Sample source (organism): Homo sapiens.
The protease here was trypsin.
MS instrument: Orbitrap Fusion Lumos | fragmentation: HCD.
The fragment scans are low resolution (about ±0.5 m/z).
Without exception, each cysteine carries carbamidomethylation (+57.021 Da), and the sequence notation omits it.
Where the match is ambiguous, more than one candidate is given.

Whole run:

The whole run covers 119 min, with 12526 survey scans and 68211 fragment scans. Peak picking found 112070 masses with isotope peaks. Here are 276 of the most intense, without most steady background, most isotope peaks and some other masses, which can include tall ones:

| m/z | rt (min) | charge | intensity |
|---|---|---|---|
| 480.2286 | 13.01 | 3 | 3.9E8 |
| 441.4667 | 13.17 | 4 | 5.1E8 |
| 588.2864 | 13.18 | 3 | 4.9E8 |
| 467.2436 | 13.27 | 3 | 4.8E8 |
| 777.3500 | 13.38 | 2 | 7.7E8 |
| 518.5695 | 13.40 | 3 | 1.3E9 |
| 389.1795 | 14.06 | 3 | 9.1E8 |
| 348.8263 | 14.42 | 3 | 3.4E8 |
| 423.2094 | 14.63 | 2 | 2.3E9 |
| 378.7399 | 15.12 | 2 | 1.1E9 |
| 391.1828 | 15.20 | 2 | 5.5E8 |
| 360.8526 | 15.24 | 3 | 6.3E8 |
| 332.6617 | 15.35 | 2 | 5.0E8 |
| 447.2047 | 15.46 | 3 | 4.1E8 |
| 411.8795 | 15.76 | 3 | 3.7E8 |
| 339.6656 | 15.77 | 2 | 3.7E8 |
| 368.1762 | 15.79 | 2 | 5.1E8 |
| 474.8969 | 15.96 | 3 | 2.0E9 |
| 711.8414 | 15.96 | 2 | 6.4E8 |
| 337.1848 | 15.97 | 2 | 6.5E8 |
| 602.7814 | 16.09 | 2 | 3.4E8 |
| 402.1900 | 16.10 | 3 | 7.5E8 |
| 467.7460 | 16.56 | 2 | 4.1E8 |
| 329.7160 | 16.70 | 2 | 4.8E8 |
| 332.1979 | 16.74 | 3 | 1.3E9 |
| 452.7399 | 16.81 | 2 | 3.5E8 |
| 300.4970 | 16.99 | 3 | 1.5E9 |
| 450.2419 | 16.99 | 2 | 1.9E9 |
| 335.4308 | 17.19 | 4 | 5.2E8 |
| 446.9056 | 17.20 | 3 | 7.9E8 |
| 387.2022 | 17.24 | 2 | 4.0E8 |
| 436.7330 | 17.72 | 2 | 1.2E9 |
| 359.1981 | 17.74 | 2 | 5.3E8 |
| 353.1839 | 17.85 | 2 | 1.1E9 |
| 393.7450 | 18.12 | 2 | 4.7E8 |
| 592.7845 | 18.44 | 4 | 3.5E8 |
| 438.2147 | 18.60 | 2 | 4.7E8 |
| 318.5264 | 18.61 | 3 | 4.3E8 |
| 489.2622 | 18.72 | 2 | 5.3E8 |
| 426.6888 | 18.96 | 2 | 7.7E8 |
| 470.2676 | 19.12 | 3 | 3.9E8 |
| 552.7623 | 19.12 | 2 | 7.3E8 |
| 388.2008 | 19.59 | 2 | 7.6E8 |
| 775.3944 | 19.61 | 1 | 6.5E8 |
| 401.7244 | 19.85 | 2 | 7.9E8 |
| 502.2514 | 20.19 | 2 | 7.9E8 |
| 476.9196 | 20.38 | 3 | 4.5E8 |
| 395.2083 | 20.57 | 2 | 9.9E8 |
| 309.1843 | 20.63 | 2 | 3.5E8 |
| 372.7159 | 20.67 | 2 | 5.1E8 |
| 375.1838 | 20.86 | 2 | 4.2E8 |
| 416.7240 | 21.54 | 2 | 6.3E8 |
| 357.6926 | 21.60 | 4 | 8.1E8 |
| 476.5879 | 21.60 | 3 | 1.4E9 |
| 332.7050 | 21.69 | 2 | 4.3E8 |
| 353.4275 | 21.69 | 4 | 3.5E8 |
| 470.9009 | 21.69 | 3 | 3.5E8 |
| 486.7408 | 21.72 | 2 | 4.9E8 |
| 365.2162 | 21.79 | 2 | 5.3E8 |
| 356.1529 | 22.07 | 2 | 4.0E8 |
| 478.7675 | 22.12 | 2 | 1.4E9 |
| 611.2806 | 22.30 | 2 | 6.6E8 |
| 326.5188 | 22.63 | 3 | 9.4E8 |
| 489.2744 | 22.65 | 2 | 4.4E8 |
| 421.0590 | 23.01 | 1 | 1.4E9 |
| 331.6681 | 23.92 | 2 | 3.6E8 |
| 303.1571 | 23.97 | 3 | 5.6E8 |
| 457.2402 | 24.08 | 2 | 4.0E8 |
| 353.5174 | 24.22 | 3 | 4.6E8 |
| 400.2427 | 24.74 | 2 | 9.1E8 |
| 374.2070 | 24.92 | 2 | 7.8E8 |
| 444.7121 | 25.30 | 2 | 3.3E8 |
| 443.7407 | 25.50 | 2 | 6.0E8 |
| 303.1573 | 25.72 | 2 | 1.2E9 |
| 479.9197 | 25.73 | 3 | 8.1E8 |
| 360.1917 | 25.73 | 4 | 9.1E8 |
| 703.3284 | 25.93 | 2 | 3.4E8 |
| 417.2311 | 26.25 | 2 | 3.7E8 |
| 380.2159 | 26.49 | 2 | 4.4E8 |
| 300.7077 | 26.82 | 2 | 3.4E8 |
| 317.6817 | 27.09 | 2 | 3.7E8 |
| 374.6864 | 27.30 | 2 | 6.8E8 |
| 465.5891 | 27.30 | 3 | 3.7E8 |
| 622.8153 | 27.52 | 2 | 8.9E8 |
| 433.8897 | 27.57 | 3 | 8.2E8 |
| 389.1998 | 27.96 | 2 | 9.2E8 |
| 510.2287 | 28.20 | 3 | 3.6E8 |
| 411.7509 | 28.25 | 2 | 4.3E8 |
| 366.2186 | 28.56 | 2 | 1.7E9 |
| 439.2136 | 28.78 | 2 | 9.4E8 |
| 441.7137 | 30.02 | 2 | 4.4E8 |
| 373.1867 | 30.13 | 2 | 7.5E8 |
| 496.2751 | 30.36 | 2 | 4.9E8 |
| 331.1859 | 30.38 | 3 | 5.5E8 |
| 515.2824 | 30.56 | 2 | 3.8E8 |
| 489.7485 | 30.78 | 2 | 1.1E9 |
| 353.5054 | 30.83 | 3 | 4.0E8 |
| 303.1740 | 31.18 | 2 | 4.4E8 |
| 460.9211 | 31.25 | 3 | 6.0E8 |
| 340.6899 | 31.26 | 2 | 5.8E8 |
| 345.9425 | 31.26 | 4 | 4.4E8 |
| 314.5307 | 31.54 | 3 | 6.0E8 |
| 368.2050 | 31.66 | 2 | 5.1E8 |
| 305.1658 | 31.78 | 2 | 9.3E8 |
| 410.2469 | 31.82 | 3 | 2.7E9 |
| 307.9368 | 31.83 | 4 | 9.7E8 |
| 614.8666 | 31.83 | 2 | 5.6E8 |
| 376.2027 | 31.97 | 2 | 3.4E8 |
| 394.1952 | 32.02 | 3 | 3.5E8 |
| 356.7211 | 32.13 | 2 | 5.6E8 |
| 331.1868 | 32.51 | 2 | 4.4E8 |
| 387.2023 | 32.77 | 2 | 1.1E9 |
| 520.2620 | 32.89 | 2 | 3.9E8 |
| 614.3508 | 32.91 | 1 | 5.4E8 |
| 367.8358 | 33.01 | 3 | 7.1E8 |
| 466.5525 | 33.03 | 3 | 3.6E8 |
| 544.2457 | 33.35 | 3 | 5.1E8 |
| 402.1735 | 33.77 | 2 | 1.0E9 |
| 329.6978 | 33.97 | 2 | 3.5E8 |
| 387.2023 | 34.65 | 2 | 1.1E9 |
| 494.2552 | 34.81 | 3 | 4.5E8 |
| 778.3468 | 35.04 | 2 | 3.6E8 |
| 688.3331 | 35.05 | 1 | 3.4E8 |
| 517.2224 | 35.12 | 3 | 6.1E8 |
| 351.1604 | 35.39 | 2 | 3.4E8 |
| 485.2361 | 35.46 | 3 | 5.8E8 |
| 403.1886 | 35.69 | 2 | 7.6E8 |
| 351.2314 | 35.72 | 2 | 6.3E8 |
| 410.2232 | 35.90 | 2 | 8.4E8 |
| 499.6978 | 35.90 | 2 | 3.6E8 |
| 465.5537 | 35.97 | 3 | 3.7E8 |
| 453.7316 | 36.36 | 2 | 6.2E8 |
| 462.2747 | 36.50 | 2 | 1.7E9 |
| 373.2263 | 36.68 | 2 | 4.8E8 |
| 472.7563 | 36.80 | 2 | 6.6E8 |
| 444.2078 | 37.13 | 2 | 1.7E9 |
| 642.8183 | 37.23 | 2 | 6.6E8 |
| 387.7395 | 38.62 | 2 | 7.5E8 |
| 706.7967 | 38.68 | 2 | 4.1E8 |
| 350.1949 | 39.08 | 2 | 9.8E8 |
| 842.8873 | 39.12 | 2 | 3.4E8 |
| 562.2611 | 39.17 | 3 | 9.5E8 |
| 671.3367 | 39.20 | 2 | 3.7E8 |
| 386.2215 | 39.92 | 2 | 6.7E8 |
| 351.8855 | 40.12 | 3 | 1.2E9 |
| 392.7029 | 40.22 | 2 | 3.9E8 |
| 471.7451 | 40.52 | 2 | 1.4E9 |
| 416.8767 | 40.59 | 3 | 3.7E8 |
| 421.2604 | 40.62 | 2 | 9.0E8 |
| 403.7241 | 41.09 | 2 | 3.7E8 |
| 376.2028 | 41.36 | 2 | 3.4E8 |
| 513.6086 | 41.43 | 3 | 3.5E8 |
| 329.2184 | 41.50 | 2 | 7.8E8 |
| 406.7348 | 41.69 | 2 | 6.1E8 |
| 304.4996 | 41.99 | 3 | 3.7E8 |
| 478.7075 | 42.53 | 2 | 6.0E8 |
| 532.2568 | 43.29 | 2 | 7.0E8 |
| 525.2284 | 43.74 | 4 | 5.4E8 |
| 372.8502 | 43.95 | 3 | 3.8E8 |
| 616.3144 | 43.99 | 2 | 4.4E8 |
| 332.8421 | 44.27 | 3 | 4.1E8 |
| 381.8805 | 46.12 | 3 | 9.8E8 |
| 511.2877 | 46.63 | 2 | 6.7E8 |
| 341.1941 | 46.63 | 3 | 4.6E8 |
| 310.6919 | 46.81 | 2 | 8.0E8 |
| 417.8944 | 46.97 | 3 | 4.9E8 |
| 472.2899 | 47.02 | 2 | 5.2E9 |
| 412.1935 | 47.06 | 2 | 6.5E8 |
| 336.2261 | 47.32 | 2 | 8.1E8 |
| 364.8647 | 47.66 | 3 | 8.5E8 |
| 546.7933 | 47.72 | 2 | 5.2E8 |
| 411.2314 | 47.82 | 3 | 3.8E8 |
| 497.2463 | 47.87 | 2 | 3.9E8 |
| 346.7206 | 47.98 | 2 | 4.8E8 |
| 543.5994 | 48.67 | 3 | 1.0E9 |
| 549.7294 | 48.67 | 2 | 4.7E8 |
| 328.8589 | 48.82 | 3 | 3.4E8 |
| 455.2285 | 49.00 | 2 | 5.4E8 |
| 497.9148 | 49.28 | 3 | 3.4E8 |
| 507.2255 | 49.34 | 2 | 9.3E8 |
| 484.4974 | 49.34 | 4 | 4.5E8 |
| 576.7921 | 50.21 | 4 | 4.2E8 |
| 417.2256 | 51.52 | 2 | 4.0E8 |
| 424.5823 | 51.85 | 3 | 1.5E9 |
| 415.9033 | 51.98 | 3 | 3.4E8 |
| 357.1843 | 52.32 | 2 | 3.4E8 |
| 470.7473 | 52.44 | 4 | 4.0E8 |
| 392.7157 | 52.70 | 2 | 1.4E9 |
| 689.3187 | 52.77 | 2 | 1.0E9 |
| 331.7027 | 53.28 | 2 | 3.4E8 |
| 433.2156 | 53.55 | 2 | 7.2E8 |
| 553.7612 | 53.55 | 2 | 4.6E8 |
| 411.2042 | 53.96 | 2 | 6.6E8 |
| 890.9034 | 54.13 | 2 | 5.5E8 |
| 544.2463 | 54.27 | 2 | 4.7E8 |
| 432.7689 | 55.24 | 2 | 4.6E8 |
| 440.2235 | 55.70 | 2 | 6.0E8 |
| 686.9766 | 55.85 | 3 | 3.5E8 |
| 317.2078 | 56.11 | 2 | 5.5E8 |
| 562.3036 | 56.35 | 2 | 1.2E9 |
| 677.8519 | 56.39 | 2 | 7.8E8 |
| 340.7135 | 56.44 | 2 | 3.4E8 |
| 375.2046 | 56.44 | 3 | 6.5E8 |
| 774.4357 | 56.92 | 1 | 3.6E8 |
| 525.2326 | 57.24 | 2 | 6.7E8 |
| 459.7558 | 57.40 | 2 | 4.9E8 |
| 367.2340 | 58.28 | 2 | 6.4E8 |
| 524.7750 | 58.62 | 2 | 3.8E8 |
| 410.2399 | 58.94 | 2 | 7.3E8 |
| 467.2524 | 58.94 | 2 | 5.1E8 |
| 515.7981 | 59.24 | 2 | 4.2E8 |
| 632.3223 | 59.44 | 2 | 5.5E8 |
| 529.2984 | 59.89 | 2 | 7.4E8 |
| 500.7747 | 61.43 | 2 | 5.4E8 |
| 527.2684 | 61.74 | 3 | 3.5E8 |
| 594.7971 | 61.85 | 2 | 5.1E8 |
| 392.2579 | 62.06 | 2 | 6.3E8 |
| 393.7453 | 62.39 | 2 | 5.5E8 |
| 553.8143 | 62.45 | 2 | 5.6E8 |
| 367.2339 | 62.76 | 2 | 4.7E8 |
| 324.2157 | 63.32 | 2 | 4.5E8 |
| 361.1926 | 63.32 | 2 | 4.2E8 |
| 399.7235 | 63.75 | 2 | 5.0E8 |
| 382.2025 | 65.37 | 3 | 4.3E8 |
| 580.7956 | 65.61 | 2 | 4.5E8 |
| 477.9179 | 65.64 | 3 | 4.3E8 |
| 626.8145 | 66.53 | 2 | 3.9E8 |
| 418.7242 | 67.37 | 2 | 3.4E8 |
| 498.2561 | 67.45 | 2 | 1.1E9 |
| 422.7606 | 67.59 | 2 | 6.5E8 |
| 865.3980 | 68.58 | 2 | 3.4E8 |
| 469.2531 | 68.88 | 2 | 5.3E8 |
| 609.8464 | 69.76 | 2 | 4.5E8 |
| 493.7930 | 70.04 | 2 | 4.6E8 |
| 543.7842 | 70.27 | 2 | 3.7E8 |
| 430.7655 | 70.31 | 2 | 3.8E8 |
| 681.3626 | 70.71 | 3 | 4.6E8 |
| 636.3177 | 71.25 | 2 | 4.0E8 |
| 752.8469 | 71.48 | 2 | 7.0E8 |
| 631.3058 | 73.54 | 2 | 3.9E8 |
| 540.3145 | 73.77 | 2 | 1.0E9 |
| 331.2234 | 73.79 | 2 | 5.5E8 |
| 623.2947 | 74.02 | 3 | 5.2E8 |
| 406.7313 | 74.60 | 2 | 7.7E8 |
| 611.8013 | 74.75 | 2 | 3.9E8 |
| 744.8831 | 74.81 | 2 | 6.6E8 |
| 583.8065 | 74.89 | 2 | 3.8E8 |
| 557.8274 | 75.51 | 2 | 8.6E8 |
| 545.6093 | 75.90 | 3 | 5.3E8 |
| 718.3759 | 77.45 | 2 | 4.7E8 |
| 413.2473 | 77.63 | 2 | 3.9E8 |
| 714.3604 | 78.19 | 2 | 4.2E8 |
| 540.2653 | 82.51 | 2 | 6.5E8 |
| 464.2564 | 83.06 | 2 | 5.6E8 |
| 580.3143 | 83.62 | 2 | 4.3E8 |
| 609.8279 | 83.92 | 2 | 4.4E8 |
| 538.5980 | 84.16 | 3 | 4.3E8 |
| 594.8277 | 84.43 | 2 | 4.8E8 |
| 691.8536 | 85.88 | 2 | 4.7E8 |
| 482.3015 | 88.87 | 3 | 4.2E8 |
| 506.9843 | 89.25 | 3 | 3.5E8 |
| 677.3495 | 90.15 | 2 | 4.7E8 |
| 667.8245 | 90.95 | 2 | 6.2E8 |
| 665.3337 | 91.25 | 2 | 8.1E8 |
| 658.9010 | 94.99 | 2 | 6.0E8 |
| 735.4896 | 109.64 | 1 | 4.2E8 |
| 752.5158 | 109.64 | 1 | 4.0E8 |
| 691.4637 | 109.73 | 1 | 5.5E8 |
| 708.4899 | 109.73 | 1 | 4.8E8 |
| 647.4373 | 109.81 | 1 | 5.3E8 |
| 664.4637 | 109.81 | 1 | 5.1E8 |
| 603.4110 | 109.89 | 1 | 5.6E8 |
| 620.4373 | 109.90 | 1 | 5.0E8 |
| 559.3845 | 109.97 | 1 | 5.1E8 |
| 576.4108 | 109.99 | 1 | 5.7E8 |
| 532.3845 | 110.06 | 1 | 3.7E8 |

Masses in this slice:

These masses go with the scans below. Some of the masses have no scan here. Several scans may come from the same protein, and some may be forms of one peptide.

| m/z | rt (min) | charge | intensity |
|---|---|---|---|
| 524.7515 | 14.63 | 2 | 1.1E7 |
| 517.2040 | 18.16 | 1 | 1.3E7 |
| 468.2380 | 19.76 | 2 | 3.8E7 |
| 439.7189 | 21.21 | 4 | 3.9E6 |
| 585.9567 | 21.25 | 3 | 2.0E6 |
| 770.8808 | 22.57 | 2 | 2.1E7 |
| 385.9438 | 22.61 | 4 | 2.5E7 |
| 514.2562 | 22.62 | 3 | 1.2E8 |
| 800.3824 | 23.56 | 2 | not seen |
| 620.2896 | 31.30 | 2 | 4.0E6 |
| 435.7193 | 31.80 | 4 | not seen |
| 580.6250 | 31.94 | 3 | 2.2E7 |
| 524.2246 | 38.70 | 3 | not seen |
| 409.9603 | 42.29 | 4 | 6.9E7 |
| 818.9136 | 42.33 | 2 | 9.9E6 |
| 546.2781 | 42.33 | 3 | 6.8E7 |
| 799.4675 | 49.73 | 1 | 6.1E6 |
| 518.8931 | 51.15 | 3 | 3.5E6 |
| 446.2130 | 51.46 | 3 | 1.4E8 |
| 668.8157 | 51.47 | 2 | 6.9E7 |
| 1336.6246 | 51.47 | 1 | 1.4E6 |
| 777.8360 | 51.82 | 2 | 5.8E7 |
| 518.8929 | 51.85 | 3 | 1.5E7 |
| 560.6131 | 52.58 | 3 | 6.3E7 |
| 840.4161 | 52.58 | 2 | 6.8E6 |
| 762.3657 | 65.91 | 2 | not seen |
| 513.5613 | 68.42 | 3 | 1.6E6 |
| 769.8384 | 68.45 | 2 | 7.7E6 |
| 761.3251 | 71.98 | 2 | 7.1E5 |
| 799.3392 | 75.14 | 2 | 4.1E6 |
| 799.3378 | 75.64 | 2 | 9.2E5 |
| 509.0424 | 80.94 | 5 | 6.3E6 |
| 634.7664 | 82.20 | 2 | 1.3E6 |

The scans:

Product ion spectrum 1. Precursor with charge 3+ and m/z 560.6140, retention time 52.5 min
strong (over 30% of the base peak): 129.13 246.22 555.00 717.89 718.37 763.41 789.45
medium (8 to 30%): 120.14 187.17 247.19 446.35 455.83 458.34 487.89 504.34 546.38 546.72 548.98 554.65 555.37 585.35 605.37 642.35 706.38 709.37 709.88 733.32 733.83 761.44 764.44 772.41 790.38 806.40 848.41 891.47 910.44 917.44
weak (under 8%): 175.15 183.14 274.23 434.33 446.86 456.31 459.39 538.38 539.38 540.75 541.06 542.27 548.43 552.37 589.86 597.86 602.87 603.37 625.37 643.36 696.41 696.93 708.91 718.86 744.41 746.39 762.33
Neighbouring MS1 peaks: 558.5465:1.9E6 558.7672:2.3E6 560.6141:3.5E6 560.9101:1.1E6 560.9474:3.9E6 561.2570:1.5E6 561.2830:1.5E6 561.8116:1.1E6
Fragment ions: y2 (246.22), y7 (763.41), b12^2+ (717.89), b6 (789.45), precursor-18^3+ (555.00), y4 (458.34), y7 isotope (764.44), b5 (642.35), b6 isotope (790.38), b4 (585.35), a6 (761.44), imm F (120.14), y6 (706.38), y5 (605.37), b6-17 (772.41), y8^2+ (446.35), b7 (917.44), b8^2+ (487.89), y8 (891.47), y10^2+ (548.43), b3 (456.31), y10-18^2+ (539.38), y7-17 (746.39), y1 (175.15), b9^2+ (538.38), b12-18^2+ (708.91), b5 isotope (643.36), b10-18^2+ (602.87), b13-18^2+ (744.41), b5-17 (625.37)
Peptide: (+43.01)-RQQEGFKGTFPDAR
P(correct): 70%
Protein: Non-POU domain-containing octamer-binding protein (NONO, Q15233), if the peptide is right

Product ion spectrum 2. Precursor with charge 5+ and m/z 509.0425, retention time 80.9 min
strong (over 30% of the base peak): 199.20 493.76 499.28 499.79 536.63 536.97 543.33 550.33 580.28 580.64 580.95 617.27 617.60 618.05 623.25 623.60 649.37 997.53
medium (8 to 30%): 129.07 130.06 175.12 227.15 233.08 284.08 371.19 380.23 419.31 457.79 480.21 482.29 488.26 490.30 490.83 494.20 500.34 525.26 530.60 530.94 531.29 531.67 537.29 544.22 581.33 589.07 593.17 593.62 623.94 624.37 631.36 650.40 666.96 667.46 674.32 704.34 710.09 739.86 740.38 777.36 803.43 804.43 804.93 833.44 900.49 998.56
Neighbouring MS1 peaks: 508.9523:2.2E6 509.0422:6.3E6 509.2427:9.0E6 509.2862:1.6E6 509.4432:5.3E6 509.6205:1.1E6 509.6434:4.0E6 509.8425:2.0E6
Fragment ions: y14^3+ (580.64), b4 (543.33), y15^3+ (623.60), y5 (649.37), y13^3+ (536.63), y12^3+ (493.76), y4 (550.33), y13^2+ (804.43), y6 (777.36), y12^2+ (739.86), y7^2+ (457.79), y5-18 (631.36), y5 isotope (650.40), b4-18 (525.26), y3 (419.31), b2-17 (284.08), y1 (175.12), b6 (803.43), b5 (674.32), b4 isotope (544.22)
Peptide: (+43.01)-EKLEMEMEAARHEHQVMLMR
P(correct): 75%
Protein: Non-POU domain-containing octamer-binding protein (NONO, Q15233), if the peptide is right

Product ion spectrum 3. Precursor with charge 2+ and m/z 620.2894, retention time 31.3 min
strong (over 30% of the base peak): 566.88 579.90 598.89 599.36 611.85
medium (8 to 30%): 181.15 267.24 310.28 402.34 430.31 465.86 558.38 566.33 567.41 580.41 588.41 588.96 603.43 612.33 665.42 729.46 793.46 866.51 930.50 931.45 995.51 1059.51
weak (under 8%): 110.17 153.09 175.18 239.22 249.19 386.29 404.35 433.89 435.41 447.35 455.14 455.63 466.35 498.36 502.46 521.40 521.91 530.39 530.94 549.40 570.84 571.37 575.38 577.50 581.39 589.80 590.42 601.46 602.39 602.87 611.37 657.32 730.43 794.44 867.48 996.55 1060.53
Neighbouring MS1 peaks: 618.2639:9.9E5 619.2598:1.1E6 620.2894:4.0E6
Fragment ions: y7 (930.50), y6 (793.46), y5 (665.42), y8 (1059.51), b2 (310.28), y7^2+ (465.86), b1 (181.15), y7 isotope (931.45), y4 (566.33), y1 (175.18), y8^2+ (530.39), a1 (153.09), y8 isotope (1060.53), b5-17 (657.32), y6 isotope (794.44), y3 (435.41), b3 (447.35), y4-17 (549.40), precursor-18^2+ (611.37), b4 (575.38), imm H (110.17)
Peptide: (+43.01)-HEHQVMLM(+15.99)R
P(correct): 65%
Other possibilities: (+43.01)-HEHQVM(+15.99)LMR - 15%
Protein: Non-POU domain-containing octamer-binding protein (NONO, Q15233), if the peptide is right

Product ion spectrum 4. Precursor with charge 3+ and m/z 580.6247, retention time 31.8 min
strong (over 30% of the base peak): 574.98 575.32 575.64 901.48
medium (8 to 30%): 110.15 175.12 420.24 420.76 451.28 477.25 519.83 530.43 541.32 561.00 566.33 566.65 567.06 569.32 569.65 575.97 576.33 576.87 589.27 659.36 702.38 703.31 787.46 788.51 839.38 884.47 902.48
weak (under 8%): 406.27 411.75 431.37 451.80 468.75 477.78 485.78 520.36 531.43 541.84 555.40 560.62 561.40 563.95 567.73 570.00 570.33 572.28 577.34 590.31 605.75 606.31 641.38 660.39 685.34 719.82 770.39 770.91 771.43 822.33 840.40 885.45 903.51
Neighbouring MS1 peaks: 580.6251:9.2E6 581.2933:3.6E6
Fragment ions: precursor-18^3+ (574.98), y7 (901.48), b5 (702.38), b4 (589.27), y5 (659.36), y6 (787.46), y7 isotope (902.48), y1 (175.12), b6^2+ (420.24), b7^2+ (477.25), y4 (530.43), y8^2+ (519.83), b5 isotope (703.31), y7^2+ (451.28), y6 isotope (788.51), b6 (839.38), imm H (110.15), y7-17 (884.47), b8^2+ (541.32), b9^2+ (605.75), y5 isotope (660.39), y3 (431.37), b5-17 (685.34), b4 isotope (590.31), b4-17 (572.28), b6 isotope (840.40), y7-17 isotope (885.45), y12^2+ (770.91), b6-17 (822.33), y4 isotope (531.43)
Peptide: (+43.01)-RMEELHNQEVQKR
P(correct): 75%
Protein: Non-POU domain-containing octamer-binding protein (NONO, Q15233), if the peptide is right

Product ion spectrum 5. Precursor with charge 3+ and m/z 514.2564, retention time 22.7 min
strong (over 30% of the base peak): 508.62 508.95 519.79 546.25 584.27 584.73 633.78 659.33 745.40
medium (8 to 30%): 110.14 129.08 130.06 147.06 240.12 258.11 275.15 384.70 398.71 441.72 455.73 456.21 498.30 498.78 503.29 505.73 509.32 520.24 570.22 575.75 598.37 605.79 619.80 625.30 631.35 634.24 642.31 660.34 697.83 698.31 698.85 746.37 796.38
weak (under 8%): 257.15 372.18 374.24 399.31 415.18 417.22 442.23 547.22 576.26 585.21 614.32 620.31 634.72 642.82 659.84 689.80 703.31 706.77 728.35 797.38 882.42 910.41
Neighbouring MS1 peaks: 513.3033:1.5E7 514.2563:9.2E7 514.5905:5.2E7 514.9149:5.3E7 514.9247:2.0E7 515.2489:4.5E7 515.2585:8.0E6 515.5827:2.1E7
Fragment ions: b9^2+ (584.27), b10^2+ (633.78), b5 (659.33), precursor-18^3+ (508.62), b4 (546.25), y6 (745.40), b8^2+ (519.79), a1 or y1-18 (129.08), b6^2+ (398.71), y5 (631.35), y1 (147.06), b11^2+ (697.83), b7^2+ (455.73), y8^2+ (498.30), y7^2+ (441.72), y2-17 (258.11), b6 (796.38), b5-17 (642.31), imm H (110.14), y4 (503.29), y2 (275.15), y6 isotope (746.37), y6-17 (728.35), b4 isotope (547.22), b7 (910.41), y2-18 (257.15), y5-17 (614.32), y7 (882.42), y3 (374.24), b6 isotope (797.38), b3 (417.22)
Peptide: RMEELHNQEVQK
P(correct): 99%
Protein: Non-POU domain-containing octamer-binding protein (NONO, Q15233)

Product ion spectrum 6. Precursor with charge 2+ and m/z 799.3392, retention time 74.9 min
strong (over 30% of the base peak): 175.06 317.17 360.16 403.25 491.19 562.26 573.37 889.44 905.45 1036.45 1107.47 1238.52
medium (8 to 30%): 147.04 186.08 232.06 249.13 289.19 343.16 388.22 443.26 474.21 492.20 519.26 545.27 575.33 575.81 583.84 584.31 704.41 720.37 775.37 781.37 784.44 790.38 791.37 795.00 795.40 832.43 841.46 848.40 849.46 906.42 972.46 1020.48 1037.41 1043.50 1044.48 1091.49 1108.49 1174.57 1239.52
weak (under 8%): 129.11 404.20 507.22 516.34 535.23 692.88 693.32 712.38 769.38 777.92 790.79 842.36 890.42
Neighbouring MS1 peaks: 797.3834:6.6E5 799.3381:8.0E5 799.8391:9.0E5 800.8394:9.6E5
Fragment ions: y9 (905.45), y10 (1036.45), y11 (1107.47), b4 (491.19), b3 (360.16), b5 (562.26), y5 (573.37), y12 (1238.52), y3 (403.25), b1 or y1 (175.06), y8 (848.40), y11 isotope (1108.49), y10 isotope (1037.41), y9 isotope (906.42), y6 (720.37), y7 (791.37), y2 (289.19), y12 isotope (1239.52), b4-17 (474.21), b3-17 (343.16), a1 (147.04), b2 (232.06), precursor-18^2+ (790.38), b5-17 (545.27), b4 isotope (492.20), y8 isotope (849.46), b6 (693.32), y3 isotope (404.20), y14^2+ (712.38), y4 (516.34)
Peptide: (+43.01)-MGQMAMGGAM(+15.99)GINNR
P(correct): 80%
Protein: Non-POU domain-containing octamer-binding protein (NONO, Q15233), if the peptide is right

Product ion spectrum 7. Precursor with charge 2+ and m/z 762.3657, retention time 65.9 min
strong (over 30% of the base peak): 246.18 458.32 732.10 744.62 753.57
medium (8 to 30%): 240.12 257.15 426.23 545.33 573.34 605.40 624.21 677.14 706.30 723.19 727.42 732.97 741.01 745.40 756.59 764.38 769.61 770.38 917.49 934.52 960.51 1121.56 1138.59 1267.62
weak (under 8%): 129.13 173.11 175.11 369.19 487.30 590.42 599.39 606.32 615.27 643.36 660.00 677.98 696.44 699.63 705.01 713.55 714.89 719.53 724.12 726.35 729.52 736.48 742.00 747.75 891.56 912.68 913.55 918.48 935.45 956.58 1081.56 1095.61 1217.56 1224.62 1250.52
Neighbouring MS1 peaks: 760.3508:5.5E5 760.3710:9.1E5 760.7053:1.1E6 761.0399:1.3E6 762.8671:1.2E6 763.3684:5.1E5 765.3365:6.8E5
Fragment ions: precursor-18^2+ (753.57), y2 (246.18), y4 (458.32), b4-17 (426.23), b2-17 (240.12), y8-17 (917.49), b5-17 (573.34), y5 (605.40), y8 (934.52), y11 (1267.62), y10 (1138.59), y6 (706.30), b2 (257.15), y10-17 (1121.56), b5 (590.42), b3-17 (369.19), y9 (1081.56), y8 isotope (935.45), y1 (175.11), y5 isotope (606.32), y8-17 isotope (918.48)
Peptide: QQEGFK(+43.01)GTFPDAR
P(correct): 90%
Protein: Non-POU domain-containing octamer-binding protein (NONO, Q15233)

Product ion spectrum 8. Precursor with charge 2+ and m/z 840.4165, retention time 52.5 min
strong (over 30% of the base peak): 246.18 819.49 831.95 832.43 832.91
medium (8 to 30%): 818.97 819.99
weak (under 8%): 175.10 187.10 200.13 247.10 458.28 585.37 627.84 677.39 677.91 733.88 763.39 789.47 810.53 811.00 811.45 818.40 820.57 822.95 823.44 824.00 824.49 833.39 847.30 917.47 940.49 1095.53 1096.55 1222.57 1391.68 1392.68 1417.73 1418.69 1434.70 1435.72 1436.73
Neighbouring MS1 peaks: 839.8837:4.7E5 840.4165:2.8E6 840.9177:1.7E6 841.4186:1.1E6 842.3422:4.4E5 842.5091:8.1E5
Relative to scan 7, this peptide measures about 156.10 Da heavier. Shared peaks include that scan's y1, y2 and y4.
Fragment ions: y2 (246.18), b12 (1434.70), y1 (175.10), b12-17 (1417.73), y10 (1095.53), b4 (585.37), y7 (763.39), y10 isotope (1096.55), b1 (200.13), y4 (458.28), b10 (1222.57), b7 (917.47)
Peptide: (+43.01)-RQQEGFKGTFPDAR
P(correct): 85%
Protein: Non-POU domain-containing octamer-binding protein (NONO, Q15233)

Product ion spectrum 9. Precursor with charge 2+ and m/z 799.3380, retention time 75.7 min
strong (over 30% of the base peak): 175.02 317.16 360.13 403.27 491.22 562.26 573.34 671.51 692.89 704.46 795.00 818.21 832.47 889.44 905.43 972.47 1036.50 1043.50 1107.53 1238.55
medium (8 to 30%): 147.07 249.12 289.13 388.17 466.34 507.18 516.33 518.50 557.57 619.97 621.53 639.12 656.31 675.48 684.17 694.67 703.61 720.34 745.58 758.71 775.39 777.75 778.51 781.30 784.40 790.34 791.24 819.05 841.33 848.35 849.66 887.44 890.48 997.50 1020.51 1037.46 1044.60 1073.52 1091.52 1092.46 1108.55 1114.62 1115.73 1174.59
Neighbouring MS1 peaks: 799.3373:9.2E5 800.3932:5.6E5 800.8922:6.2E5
Fragment ions: y10 (1036.50), y11 (1107.53), y9 (905.43), b3 (360.13), b4 (491.22), y5 (573.34), b5 (562.26), y3 (403.27), b1 (175.02), y12 (1238.55), y11 isotope (1108.55), y12^2+ (619.97), y10 isotope (1037.46), y2 (289.13), y8 (848.35), y6 (720.34), y4 (516.33), y9-18 (887.44), a1 (147.07)
Peptide: (+43.01)-MGQMAMGGAM(+15.99)GINNR
P(correct): 60%
Other possibilities: (+43.01)-MGQMAM(+15.99)GGAMGINNR - 30%
Protein: Non-POU domain-containing octamer-binding protein (NONO, Q15233)

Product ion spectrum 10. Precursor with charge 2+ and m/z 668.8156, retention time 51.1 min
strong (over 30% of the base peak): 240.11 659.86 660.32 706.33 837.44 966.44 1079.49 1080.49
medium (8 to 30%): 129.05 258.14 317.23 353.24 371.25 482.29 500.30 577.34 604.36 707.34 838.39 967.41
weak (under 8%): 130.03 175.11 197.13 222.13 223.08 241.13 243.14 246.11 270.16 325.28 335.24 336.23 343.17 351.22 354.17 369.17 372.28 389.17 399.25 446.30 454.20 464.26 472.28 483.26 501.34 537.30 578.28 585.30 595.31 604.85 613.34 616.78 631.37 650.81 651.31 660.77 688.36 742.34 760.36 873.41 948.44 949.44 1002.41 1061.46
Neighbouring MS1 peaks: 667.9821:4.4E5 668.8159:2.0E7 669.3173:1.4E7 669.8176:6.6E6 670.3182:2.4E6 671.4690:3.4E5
Fragment ions: y9 (1079.49), y8 (966.44), precursor-18^2+ (659.86), y7 (837.44), b2-18 (240.11), y9 isotope (1080.49), y6 (706.33), b3 (371.25), y8 isotope (967.41), y5 (577.34), y10^2+ (604.36), y7 isotope (838.39), b3-18 (353.24), b4 (500.30), b2 (258.14), b4-18 (482.29), y6 isotope (707.34), y3 (317.23), y4 (446.30), y1 (175.11), b5-18 (613.34), y8-18 (948.44), b5 (631.37), b3 isotope (372.28), y2 (246.11), y5 isotope (578.28), b6 (760.36), b4 isotope (501.34), b6-18 (742.34), b7-18 (873.41), y6-18 (688.36)
Peptide: EKLEMEMEAAR
P(correct): 99%
Protein: Non-POU domain-containing octamer-binding protein (NONO, Q15233)

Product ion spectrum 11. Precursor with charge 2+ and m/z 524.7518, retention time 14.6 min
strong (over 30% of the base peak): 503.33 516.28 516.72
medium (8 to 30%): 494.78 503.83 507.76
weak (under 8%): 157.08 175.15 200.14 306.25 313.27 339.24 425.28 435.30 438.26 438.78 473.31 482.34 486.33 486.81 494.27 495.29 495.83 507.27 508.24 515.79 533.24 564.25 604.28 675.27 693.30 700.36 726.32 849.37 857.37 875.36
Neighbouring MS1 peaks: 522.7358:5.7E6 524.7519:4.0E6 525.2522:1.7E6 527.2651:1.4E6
Fragment ions: precursor-17^2+ (516.72), y2 (306.25), b5-17 (726.32), precursor-18^2+ (515.79), y1 (175.15)
Peptide: (+43.01)-RREEEMR
P(correct): 75%
Protein: Non-POU domain-containing octamer-binding protein (NONO, Q15233), if the peptide is right

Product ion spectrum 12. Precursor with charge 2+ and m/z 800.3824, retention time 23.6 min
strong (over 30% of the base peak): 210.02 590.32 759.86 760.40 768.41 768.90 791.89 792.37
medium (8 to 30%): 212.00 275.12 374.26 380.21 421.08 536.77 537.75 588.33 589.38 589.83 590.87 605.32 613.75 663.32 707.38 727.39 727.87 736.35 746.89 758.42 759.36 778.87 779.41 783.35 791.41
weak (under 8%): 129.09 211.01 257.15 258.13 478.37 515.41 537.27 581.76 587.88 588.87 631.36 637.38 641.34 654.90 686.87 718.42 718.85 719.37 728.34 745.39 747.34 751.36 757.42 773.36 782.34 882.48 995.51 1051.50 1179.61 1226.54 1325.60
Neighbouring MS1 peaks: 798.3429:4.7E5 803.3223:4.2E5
Against scan 5, this peptide measures about 59.00 Da heavier. Shared peaks include scan 5's y2, y3, y5, y6 and y7. Shifted by that mass, divided by the ion's charge: scan 5's b4 to 605.32, b5 to 718.42, b9^2+ to 613.75, b10^2+ to 663.32.
Fragment ions: precursor-17^2+ (792.37), y6-18 or b11^2+ (727.39), b10^2+ (663.32), precursor-18^2+ (791.41), y2 (275.12), b4 (605.32), b9^2+ (613.75), b4-17 (588.33), y3 (374.26), y6 (745.39), b10 (1325.60), y1-18 (129.09), y5 (631.36), b5 (718.42), y8 (995.51), y2-17 (258.13), y7 (882.48), b9 (1226.54), y2-18 (257.15)
Peptide: (+43.01)-RM(+15.99)EELHNQEVQK
P(correct): 60%
Protein: Non-POU domain-containing octamer-binding protein (NONO, Q15233), if the peptide is right

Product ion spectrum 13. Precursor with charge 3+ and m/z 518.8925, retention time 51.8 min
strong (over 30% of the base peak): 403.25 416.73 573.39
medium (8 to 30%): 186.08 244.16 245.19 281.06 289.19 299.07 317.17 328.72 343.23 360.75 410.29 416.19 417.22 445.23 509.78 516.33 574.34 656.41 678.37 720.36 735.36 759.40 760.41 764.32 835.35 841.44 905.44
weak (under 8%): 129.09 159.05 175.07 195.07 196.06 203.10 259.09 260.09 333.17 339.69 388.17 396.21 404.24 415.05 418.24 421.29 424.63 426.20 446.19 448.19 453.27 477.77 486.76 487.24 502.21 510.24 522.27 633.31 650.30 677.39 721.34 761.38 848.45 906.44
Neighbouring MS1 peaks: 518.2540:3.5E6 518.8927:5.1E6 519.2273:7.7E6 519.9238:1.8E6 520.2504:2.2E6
Fragment ions: y5 (573.39), y3 (403.25), y6 (720.36), y5 isotope (574.34), b3 (317.17), y9 (905.44), y6^2+ (360.75), y4 (516.33), b9 (835.35), b3-18 (299.07), b8 (764.32), y2 (289.19), y1 (175.07), y6 isotope (721.34), y9 isotope (906.44), y7^2+ (396.21), y9^2+ (453.27), y8 (848.45), b5-17 (502.21), b4 (448.19), y3 isotope (404.24), b6 (650.30)
Peptide: MGQMAMGGAM(+15.99)GINNR
P(correct): 99%
Protein: Non-POU domain-containing octamer-binding protein (NONO, Q15233)

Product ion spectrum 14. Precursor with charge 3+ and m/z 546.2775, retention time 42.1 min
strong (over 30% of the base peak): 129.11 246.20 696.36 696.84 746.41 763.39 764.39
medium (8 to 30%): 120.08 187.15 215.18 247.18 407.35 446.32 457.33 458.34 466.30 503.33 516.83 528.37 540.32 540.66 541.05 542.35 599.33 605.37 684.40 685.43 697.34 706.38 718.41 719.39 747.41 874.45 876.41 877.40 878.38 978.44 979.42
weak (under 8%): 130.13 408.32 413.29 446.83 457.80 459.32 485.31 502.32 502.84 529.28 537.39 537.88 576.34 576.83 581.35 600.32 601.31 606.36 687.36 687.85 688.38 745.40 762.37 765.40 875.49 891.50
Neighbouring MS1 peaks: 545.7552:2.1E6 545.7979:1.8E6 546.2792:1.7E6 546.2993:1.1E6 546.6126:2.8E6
Compared with scan 8, the neutral mass is about 43.01 Da lighter. The peaks in common include that scan's y2, y4 and y7. Moved by the same mass: scan 8's b4 to 542.35, b7 to 874.45.
Fragment ions: y2 (246.20), y7 (763.39), b6 (746.41), b12^2+ (696.36), a1 (129.11), y7 isotope (764.39), y4 (458.34), b6 isotope (747.41), precursor-18^3+ (540.66), a6 (718.41), b5 (599.33), y5 (605.37), y6 (706.38), imm F (120.08), b4 (542.35), b7 (874.45), b8^2+ (466.30), y8^2+ (446.32), b8-18^2+ (457.33), b9^2+ (516.83), b12-18^2+ (687.36), y8 (891.50), b5 isotope (600.32), y4 isotope (459.32), b7 isotope (875.49), b3 (413.29), y5 isotope (606.36), y7-18 (745.40)
Peptide: RQQEGFKGTFPDAR
P(correct): 99%
Protein: Non-POU domain-containing octamer-binding protein (NONO, Q15233)

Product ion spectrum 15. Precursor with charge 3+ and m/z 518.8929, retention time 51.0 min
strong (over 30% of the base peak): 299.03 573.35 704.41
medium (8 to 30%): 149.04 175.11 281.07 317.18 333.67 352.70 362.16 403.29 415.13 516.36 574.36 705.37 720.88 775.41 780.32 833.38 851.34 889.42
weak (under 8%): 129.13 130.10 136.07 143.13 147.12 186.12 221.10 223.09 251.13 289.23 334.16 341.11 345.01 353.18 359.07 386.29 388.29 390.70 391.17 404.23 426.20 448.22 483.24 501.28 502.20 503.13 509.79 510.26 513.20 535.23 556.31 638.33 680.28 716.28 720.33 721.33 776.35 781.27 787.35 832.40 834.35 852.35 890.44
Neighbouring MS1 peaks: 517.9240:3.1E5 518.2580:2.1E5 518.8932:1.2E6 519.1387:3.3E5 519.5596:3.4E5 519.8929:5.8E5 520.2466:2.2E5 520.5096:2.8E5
Same precursor as scan 13. A modification may sit on another residue here, which would move the fragments between the two sites. Shared peaks include that scan's b3, b4, y1, y3, y4 and y5.
Fragment ions: y5 (573.35), y6 (704.41), y3 (403.29), b9 (851.34), y5 isotope (574.36), y7 (775.41), y4 (516.36), y9 (889.42), b8 (780.32), y6 isotope (705.37), b6^2+ (333.67), b3 (317.18), b7^2+ (362.16), b9-18 (833.38), y6^2+ (352.70), y1 (175.11), b8^2+ (390.70), b9 isotope (852.35), b5-18 (501.28), y3 isotope (404.23), y9 isotope (890.44), y5-17 (556.31), y8 (832.40), b9^2+ (426.20), y7^2+ (388.29), y7 isotope (776.35), b4 (448.22), b8 isotope (781.27)
Peptide: MGQMAM(+15.99)GGAMGINNR
P(correct): 80%
Other possibilities: MGQM(+15.99)AMGGAMGINNR - 15%
Protein: Non-POU domain-containing octamer-binding protein (NONO, Q15233)

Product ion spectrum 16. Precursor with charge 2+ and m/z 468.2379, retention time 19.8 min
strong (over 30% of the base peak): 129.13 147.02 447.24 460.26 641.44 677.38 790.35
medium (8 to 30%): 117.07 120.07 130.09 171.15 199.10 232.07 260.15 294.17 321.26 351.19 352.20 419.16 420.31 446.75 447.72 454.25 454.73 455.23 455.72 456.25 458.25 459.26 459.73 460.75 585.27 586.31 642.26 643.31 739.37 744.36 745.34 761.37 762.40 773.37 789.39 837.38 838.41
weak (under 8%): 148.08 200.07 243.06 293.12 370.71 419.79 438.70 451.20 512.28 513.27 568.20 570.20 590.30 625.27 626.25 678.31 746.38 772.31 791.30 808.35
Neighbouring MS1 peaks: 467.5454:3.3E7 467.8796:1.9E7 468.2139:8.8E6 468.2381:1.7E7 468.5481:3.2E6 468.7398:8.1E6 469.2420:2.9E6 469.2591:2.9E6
Fragment ions: y1 (147.02), y1-18 (129.13), imm F (120.07), y3 (351.19), b4 (585.27), y2 (294.17), b6 (789.39), y5-18 (590.30), b5-17 (625.27), b6-17 (772.31), b4-17 (568.20)
Peptide: (+43.01)-RQQEGFK
P(correct): 75%
Protein: Non-POU domain-containing octamer-binding protein (NONO, Q15233) (or a close relative), if the peptide is right

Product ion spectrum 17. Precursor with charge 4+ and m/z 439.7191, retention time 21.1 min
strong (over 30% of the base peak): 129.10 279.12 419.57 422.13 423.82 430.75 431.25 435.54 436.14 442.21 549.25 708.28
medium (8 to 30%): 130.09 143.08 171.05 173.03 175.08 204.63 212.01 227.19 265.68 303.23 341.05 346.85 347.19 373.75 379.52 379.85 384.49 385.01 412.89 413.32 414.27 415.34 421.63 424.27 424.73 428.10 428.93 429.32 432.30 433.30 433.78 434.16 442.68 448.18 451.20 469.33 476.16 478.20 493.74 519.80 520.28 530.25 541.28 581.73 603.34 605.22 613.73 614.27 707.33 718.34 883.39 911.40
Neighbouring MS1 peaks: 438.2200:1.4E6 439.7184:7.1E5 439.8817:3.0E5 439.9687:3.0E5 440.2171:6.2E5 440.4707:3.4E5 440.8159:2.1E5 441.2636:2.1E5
Fragment ions: y3 (431.25), precursor-18^4+ (435.54), b8^2+ (549.25), b4 (605.22), y8^2+ or y12^3+ (519.80), y1 (175.08), b9^2+ (613.73), y2 (303.23), y3-17 (414.27), b2 (347.19), y4 (530.25), a3 (448.18), b3 (476.16), y3 isotope (432.30), y7^2+ (451.20), b5 (718.34)
Peptide: (+43.01)-RM(+15.99)EELHNQEVQKR
P(correct): 80%
Protein: Non-POU domain-containing octamer-binding protein (NONO, Q15233), if the peptide is right

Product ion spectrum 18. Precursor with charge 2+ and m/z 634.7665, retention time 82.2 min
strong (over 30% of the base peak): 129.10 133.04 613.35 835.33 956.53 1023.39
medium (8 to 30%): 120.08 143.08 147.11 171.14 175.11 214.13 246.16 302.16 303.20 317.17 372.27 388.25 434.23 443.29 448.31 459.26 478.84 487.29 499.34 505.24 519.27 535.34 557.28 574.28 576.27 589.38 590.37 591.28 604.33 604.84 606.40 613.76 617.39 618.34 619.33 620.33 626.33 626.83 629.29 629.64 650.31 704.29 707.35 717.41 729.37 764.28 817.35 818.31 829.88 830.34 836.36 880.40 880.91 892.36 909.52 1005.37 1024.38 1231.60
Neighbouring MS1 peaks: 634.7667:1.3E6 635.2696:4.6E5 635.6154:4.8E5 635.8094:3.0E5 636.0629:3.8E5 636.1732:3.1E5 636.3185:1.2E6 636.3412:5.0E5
Against scan 13, this peptide measures about 286.14 Da lighter. The peaks in common include that scan's b3, b4, b6, b8 and b9. Shifted by that mass: that scan's y6 to 434.23 (y4 here), y9 to 619.33 (y7 here).
Fragment ions: y1 (133.04), b11 (1023.39), b9 (835.33), b3 (317.17), b9-18 (817.35), b5 (519.27), y5-18 (487.29), y4 (434.23), b11-18 (1005.37), y2 (246.16), y7 (619.33), b6 (650.31), b11 isotope (1024.38), b7 (707.35), y5 (505.24), b8 (764.28), b9 isotope (836.36), b2-18 (171.14), b4 (448.31), y3 (303.20)
Peptide: MGQMAMGGAMGIN
P(correct): 99%
Protein: Non-POU domain-containing octamer-binding protein (NONO, Q15233)

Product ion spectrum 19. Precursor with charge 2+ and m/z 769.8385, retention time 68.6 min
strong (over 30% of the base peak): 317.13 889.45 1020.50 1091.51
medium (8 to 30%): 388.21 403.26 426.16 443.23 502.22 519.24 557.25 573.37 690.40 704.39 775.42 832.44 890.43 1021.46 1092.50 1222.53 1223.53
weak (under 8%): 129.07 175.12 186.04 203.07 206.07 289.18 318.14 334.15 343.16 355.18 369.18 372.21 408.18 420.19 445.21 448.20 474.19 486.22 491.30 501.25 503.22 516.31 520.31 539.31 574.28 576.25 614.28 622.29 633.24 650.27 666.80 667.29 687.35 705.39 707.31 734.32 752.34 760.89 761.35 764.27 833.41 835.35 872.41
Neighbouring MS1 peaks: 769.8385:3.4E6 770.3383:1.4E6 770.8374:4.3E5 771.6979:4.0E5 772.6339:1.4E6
Compared with scan 13, this peptide measures about 15.99 Da lighter. The peaks in common include scan 13's b4, b6, b8, b9, y1, y3, y4 and y5. Shifted by that mass, divided by the ion's charge: scan 13's y6 to 704.39, y7^2+ to 388.21, y8 to 832.44, y9 to 889.45, y9^2+ to 445.21.
Fragment ions: y9 (889.45), y10 (1020.50), y11 (1091.51), b3 (317.13), y12 (1222.53), y8 (832.44), y10 isotope (1021.46), y6 (704.39), y5 (573.37), y9 isotope (890.43), y11 isotope (1092.50), b5 (519.24), y3 (403.26), y7 (775.42), y7^2+ (388.21), b5-17 (502.22), b7-17 (690.40), y12 isotope (1223.53), y5 isotope (574.28), b6 (650.27), b4 (448.20), precursor-18^2+ (760.89), b9 (835.35), y8 isotope (833.41), b6-17 (633.24), y1 (175.12), b5-17 isotope (503.22), a4 (420.19), y4 (516.31), y6 isotope (705.39), b7 (707.31), y9-17 (872.41), b8 (764.27), a5 (491.30), b5-18 (501.25), y9^2+ (445.21), b5 isotope (520.31), a6 (622.29), y6-17 (687.35)
Peptide: MGQMAMGGAMGINNR
P(correct): 99%
Protein: Non-POU domain-containing octamer-binding protein (NONO, Q15233)

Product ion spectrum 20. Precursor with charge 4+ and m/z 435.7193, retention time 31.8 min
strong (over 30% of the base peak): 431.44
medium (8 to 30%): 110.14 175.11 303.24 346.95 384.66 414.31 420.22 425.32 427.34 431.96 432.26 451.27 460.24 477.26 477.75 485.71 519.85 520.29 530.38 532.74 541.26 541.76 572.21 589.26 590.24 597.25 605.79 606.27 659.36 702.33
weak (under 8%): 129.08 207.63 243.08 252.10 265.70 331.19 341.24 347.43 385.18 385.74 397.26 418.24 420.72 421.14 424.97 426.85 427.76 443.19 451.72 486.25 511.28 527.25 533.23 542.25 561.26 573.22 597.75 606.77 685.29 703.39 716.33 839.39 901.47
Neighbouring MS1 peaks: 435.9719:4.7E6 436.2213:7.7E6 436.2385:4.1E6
Fragment ions: b4 (589.26), b8^2+ (541.26), y8^2+ (519.85), b7^2+ (477.26), b9^2+ (605.79), y2 (303.24), b5 (702.33), y8^3+ (346.95), y4 (530.38), y1 (175.11), y3-17 (414.31), y9^3+ (384.66), y7^2+ (451.27), b9-17^2+ or b9-18^2+ (597.25), b4 isotope (590.24), imm H (110.14), b3 (460.24), y5 (659.36), b6^2+ (420.22), b4-17 (572.21), b5 isotope (703.39), y4^2+ (265.70), b3-17 (443.19), y7 (901.47), b2 (331.19), b5-17 (685.29), a4 (561.26), b6 (839.39)
Peptide: (+43.01)-RMEELHNQEVQKR
P(correct): 85%
Protein: Non-POU domain-containing octamer-binding protein (NONO, Q15233)

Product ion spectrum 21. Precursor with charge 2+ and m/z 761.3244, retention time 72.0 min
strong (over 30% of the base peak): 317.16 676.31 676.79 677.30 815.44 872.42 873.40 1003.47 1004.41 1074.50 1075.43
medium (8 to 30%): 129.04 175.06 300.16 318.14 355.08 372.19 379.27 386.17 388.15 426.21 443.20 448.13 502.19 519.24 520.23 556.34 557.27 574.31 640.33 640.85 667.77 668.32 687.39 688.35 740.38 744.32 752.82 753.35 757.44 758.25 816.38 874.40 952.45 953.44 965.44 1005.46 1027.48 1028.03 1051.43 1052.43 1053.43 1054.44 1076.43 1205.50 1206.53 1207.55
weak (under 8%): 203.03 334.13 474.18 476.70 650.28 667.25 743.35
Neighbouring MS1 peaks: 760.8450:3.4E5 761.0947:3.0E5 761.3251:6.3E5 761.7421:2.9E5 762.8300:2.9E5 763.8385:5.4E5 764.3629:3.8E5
Fragment ions: y9 (872.42), y10 (1003.47), y9 isotope (873.40), b3 (317.16), y11 (1074.50), y8 (815.44), y12 (1205.50), y5 (556.34), y6 (687.39), b5 (519.24), y8 isotope (816.38), y3 (386.17), y6 isotope (688.35), y7 (758.25), b4 (448.13), b3-17 (300.16), b5-17 (502.19), y1 (175.06), b6 (650.28), y13^2+ (667.25)
Peptide: MGQMAMGGAMGIN(-17.03)NR
P(correct): 35%
Other possibilities: MGQMAMGGAMGINN(-17.03)R - 35%
Protein: Non-POU domain-containing octamer-binding protein (NONO, Q15233), if the peptide is right

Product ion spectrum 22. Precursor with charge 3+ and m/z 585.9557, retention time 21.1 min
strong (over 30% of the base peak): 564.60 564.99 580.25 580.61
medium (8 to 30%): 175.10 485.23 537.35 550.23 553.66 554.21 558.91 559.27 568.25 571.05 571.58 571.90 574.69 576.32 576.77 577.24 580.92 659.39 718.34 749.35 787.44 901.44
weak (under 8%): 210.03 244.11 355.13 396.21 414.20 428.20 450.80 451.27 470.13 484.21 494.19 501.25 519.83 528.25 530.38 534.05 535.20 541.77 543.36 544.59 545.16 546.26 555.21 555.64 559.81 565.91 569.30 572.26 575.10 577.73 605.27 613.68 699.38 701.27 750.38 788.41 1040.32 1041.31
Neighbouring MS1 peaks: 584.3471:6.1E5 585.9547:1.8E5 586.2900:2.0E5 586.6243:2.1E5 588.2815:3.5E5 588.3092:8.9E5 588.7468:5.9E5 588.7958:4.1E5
Relative to scan 20, this peptide measures about 16.00 Da heavier. Shared peaks include scan 20's y1, y4, y5, y7 and y7^2+. Moved by the same mass, divided by the ion's charge: scan 20's b4 to 605.27, b5 to 718.34, b6^2+ to 428.20, b7^2+ to 485.23, b9^2+ to 613.68.
Fragment ions: precursor-18^3+ (580.25), a4 (577.24), y9^2+ (576.77), y7 (901.44), y5 (659.39), b5 (718.34), b7^2+ (485.23), y1 (175.10), y6 (787.44), y4 (530.38), y7^2+ (451.27), b4 (605.27), b6^2+ (428.20), b5-17 (701.27), y3-17 (414.20), y6 isotope (788.41), b9^2+ (613.68)
Peptide: (+43.01)-RM(+15.99)EELHNQEVQKR
P(correct): 75%
Protein: Non-POU domain-containing octamer-binding protein (NONO, Q15233), if the peptide is right

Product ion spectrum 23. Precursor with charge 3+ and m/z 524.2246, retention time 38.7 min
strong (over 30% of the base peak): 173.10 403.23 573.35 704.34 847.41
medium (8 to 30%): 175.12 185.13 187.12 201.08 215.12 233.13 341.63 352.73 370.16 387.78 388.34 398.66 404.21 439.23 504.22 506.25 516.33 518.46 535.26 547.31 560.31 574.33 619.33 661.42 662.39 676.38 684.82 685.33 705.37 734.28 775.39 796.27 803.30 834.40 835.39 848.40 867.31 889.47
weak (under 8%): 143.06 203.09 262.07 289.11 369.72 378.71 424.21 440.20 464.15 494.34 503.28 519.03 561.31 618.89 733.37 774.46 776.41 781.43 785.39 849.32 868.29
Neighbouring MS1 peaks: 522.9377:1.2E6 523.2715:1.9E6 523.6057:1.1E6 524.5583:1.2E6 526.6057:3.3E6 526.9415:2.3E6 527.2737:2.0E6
Against scan 13, the neutral mass is about 16.00 Da heavier. The peaks in common include that scan's y1, y2, y3, y4 and y5. Shifted by that mass: scan 13's b4 to 464.15.
Fragment ions: y5 (573.35), y6 (704.34), y3 (403.23), b9 (867.31), y5 isotope (574.33), b7^2+ (370.16), b8^2+ (398.66), y4 (516.33), b8 (796.27), y7 (775.39), y9 (889.47), y1 (175.12), y6 isotope (705.37), b5 (535.26), y3 isotope (404.21), y7^2+ (388.34), b2-18 (187.12), y6^2+ (352.73), y7 isotope (776.41), b9 isotope (868.29), b4 (464.15), y2 (289.11)
Peptide: M(+15.99)GQMAM(+15.99)GGAMGINNR
P(correct): 75%
Other possibilities: MGQM(+15.99)AM(+15.99)GGAMGINNR - 20%
Protein: Non-POU domain-containing octamer-binding protein (NONO, Q15233)

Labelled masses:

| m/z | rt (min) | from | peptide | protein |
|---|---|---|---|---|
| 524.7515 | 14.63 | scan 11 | (+43.01)-RREEEMR (uncertain) | NONO, if the peptide is right |
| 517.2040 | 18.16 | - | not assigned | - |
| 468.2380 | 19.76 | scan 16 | (+43.01)-RQQEGFK (uncertain) | NONO (or a close relative), if the peptide is right |
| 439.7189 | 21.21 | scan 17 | (+43.01)-RM(+15.99)EELHNQEVQKR (uncertain) | NONO, if the peptide is right |
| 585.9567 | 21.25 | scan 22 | (+43.01)-RM(+15.99)EELHNQEVQKR (uncertain) | NONO, if the peptide is right |
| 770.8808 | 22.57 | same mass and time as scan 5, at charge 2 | RMEELHNQEVQK | NONO |
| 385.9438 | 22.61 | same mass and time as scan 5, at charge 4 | RMEELHNQEVQK | NONO |
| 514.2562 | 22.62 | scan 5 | RMEELHNQEVQK | NONO |
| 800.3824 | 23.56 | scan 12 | (+43.01)-RM(+15.99)EELHNQEVQK (uncertain) | NONO, if the peptide is right |
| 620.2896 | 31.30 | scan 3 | (+43.01)-HEHQVMLM(+15.99)R (uncertain) | NONO, if the peptide is right |
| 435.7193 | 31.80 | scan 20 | (+43.01)-RMEELHNQEVQKR | NONO |
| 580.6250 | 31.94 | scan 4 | (+43.01)-RMEELHNQEVQKR (uncertain) | NONO, if the peptide is right |
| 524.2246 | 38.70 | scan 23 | M(+15.99)GQMAM(+15.99)GGAMGINNR (site uncertain) | NONO |
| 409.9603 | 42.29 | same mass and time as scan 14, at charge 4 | RQQEGFKGTFPDAR | NONO |
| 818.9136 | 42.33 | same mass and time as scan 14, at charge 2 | RQQEGFKGTFPDAR | NONO |
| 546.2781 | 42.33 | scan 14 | RQQEGFKGTFPDAR | NONO |
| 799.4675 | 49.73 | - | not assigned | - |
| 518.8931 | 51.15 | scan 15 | MGQMAM(+15.99)GGAMGINNR (site uncertain) | NONO |
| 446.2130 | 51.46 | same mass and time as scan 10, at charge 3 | EKLEMEMEAAR | NONO |
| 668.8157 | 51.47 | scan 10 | EKLEMEMEAAR | NONO |
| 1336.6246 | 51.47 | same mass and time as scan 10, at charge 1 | EKLEMEMEAAR | NONO |
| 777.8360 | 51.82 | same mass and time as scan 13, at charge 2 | MGQMAMGGAM(+15.99)GINNR | NONO |
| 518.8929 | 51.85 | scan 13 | MGQMAMGGAM(+15.99)GINNR | NONO |
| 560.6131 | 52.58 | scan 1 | (+43.01)-RQQEGFKGTFPDAR (uncertain) | NONO, if the peptide is right |
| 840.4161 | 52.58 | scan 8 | (+43.01)-RQQEGFKGTFPDAR | NONO |
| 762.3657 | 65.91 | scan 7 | QQEGFK(+43.01)GTFPDAR | NONO |
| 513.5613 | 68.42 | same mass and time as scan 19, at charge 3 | MGQMAMGGAMGINNR | NONO |
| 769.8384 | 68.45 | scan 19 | MGQMAMGGAMGINNR | NONO |
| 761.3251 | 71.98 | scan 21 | MGQMAMGGAMGIN(-17.03)NR (only a guess) | NONO, if the peptide is right |
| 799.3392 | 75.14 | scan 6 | (+43.01)-MGQMAMGGAM(+15.99)GINNR (uncertain) | NONO, if the peptide is right |
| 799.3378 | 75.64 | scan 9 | (+43.01)-MGQMAMGGAM(+15.99)GINNR (site uncertain) | NONO |
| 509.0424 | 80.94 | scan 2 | (+43.01)-EKLEMEMEAARHEHQVMLMR (uncertain) | NONO, if the peptide is right |
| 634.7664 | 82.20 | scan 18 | MGQMAMGGAMGIN | NONO |

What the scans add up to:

- Scans 5, 7, 8, 9, 10, 13, 14, 15, 18, 19, 20 and 23: 7 peptides of Non-POU domain-containing octamer-binding protein (NONO, Q15233). These scans cover residues 294-304, 325-337, 365-378 and 384-398 of its 471 residues. Scans 1, 2, 3, 4, 6, 11, 12, 16, 17, 21 and 22 may belong here too.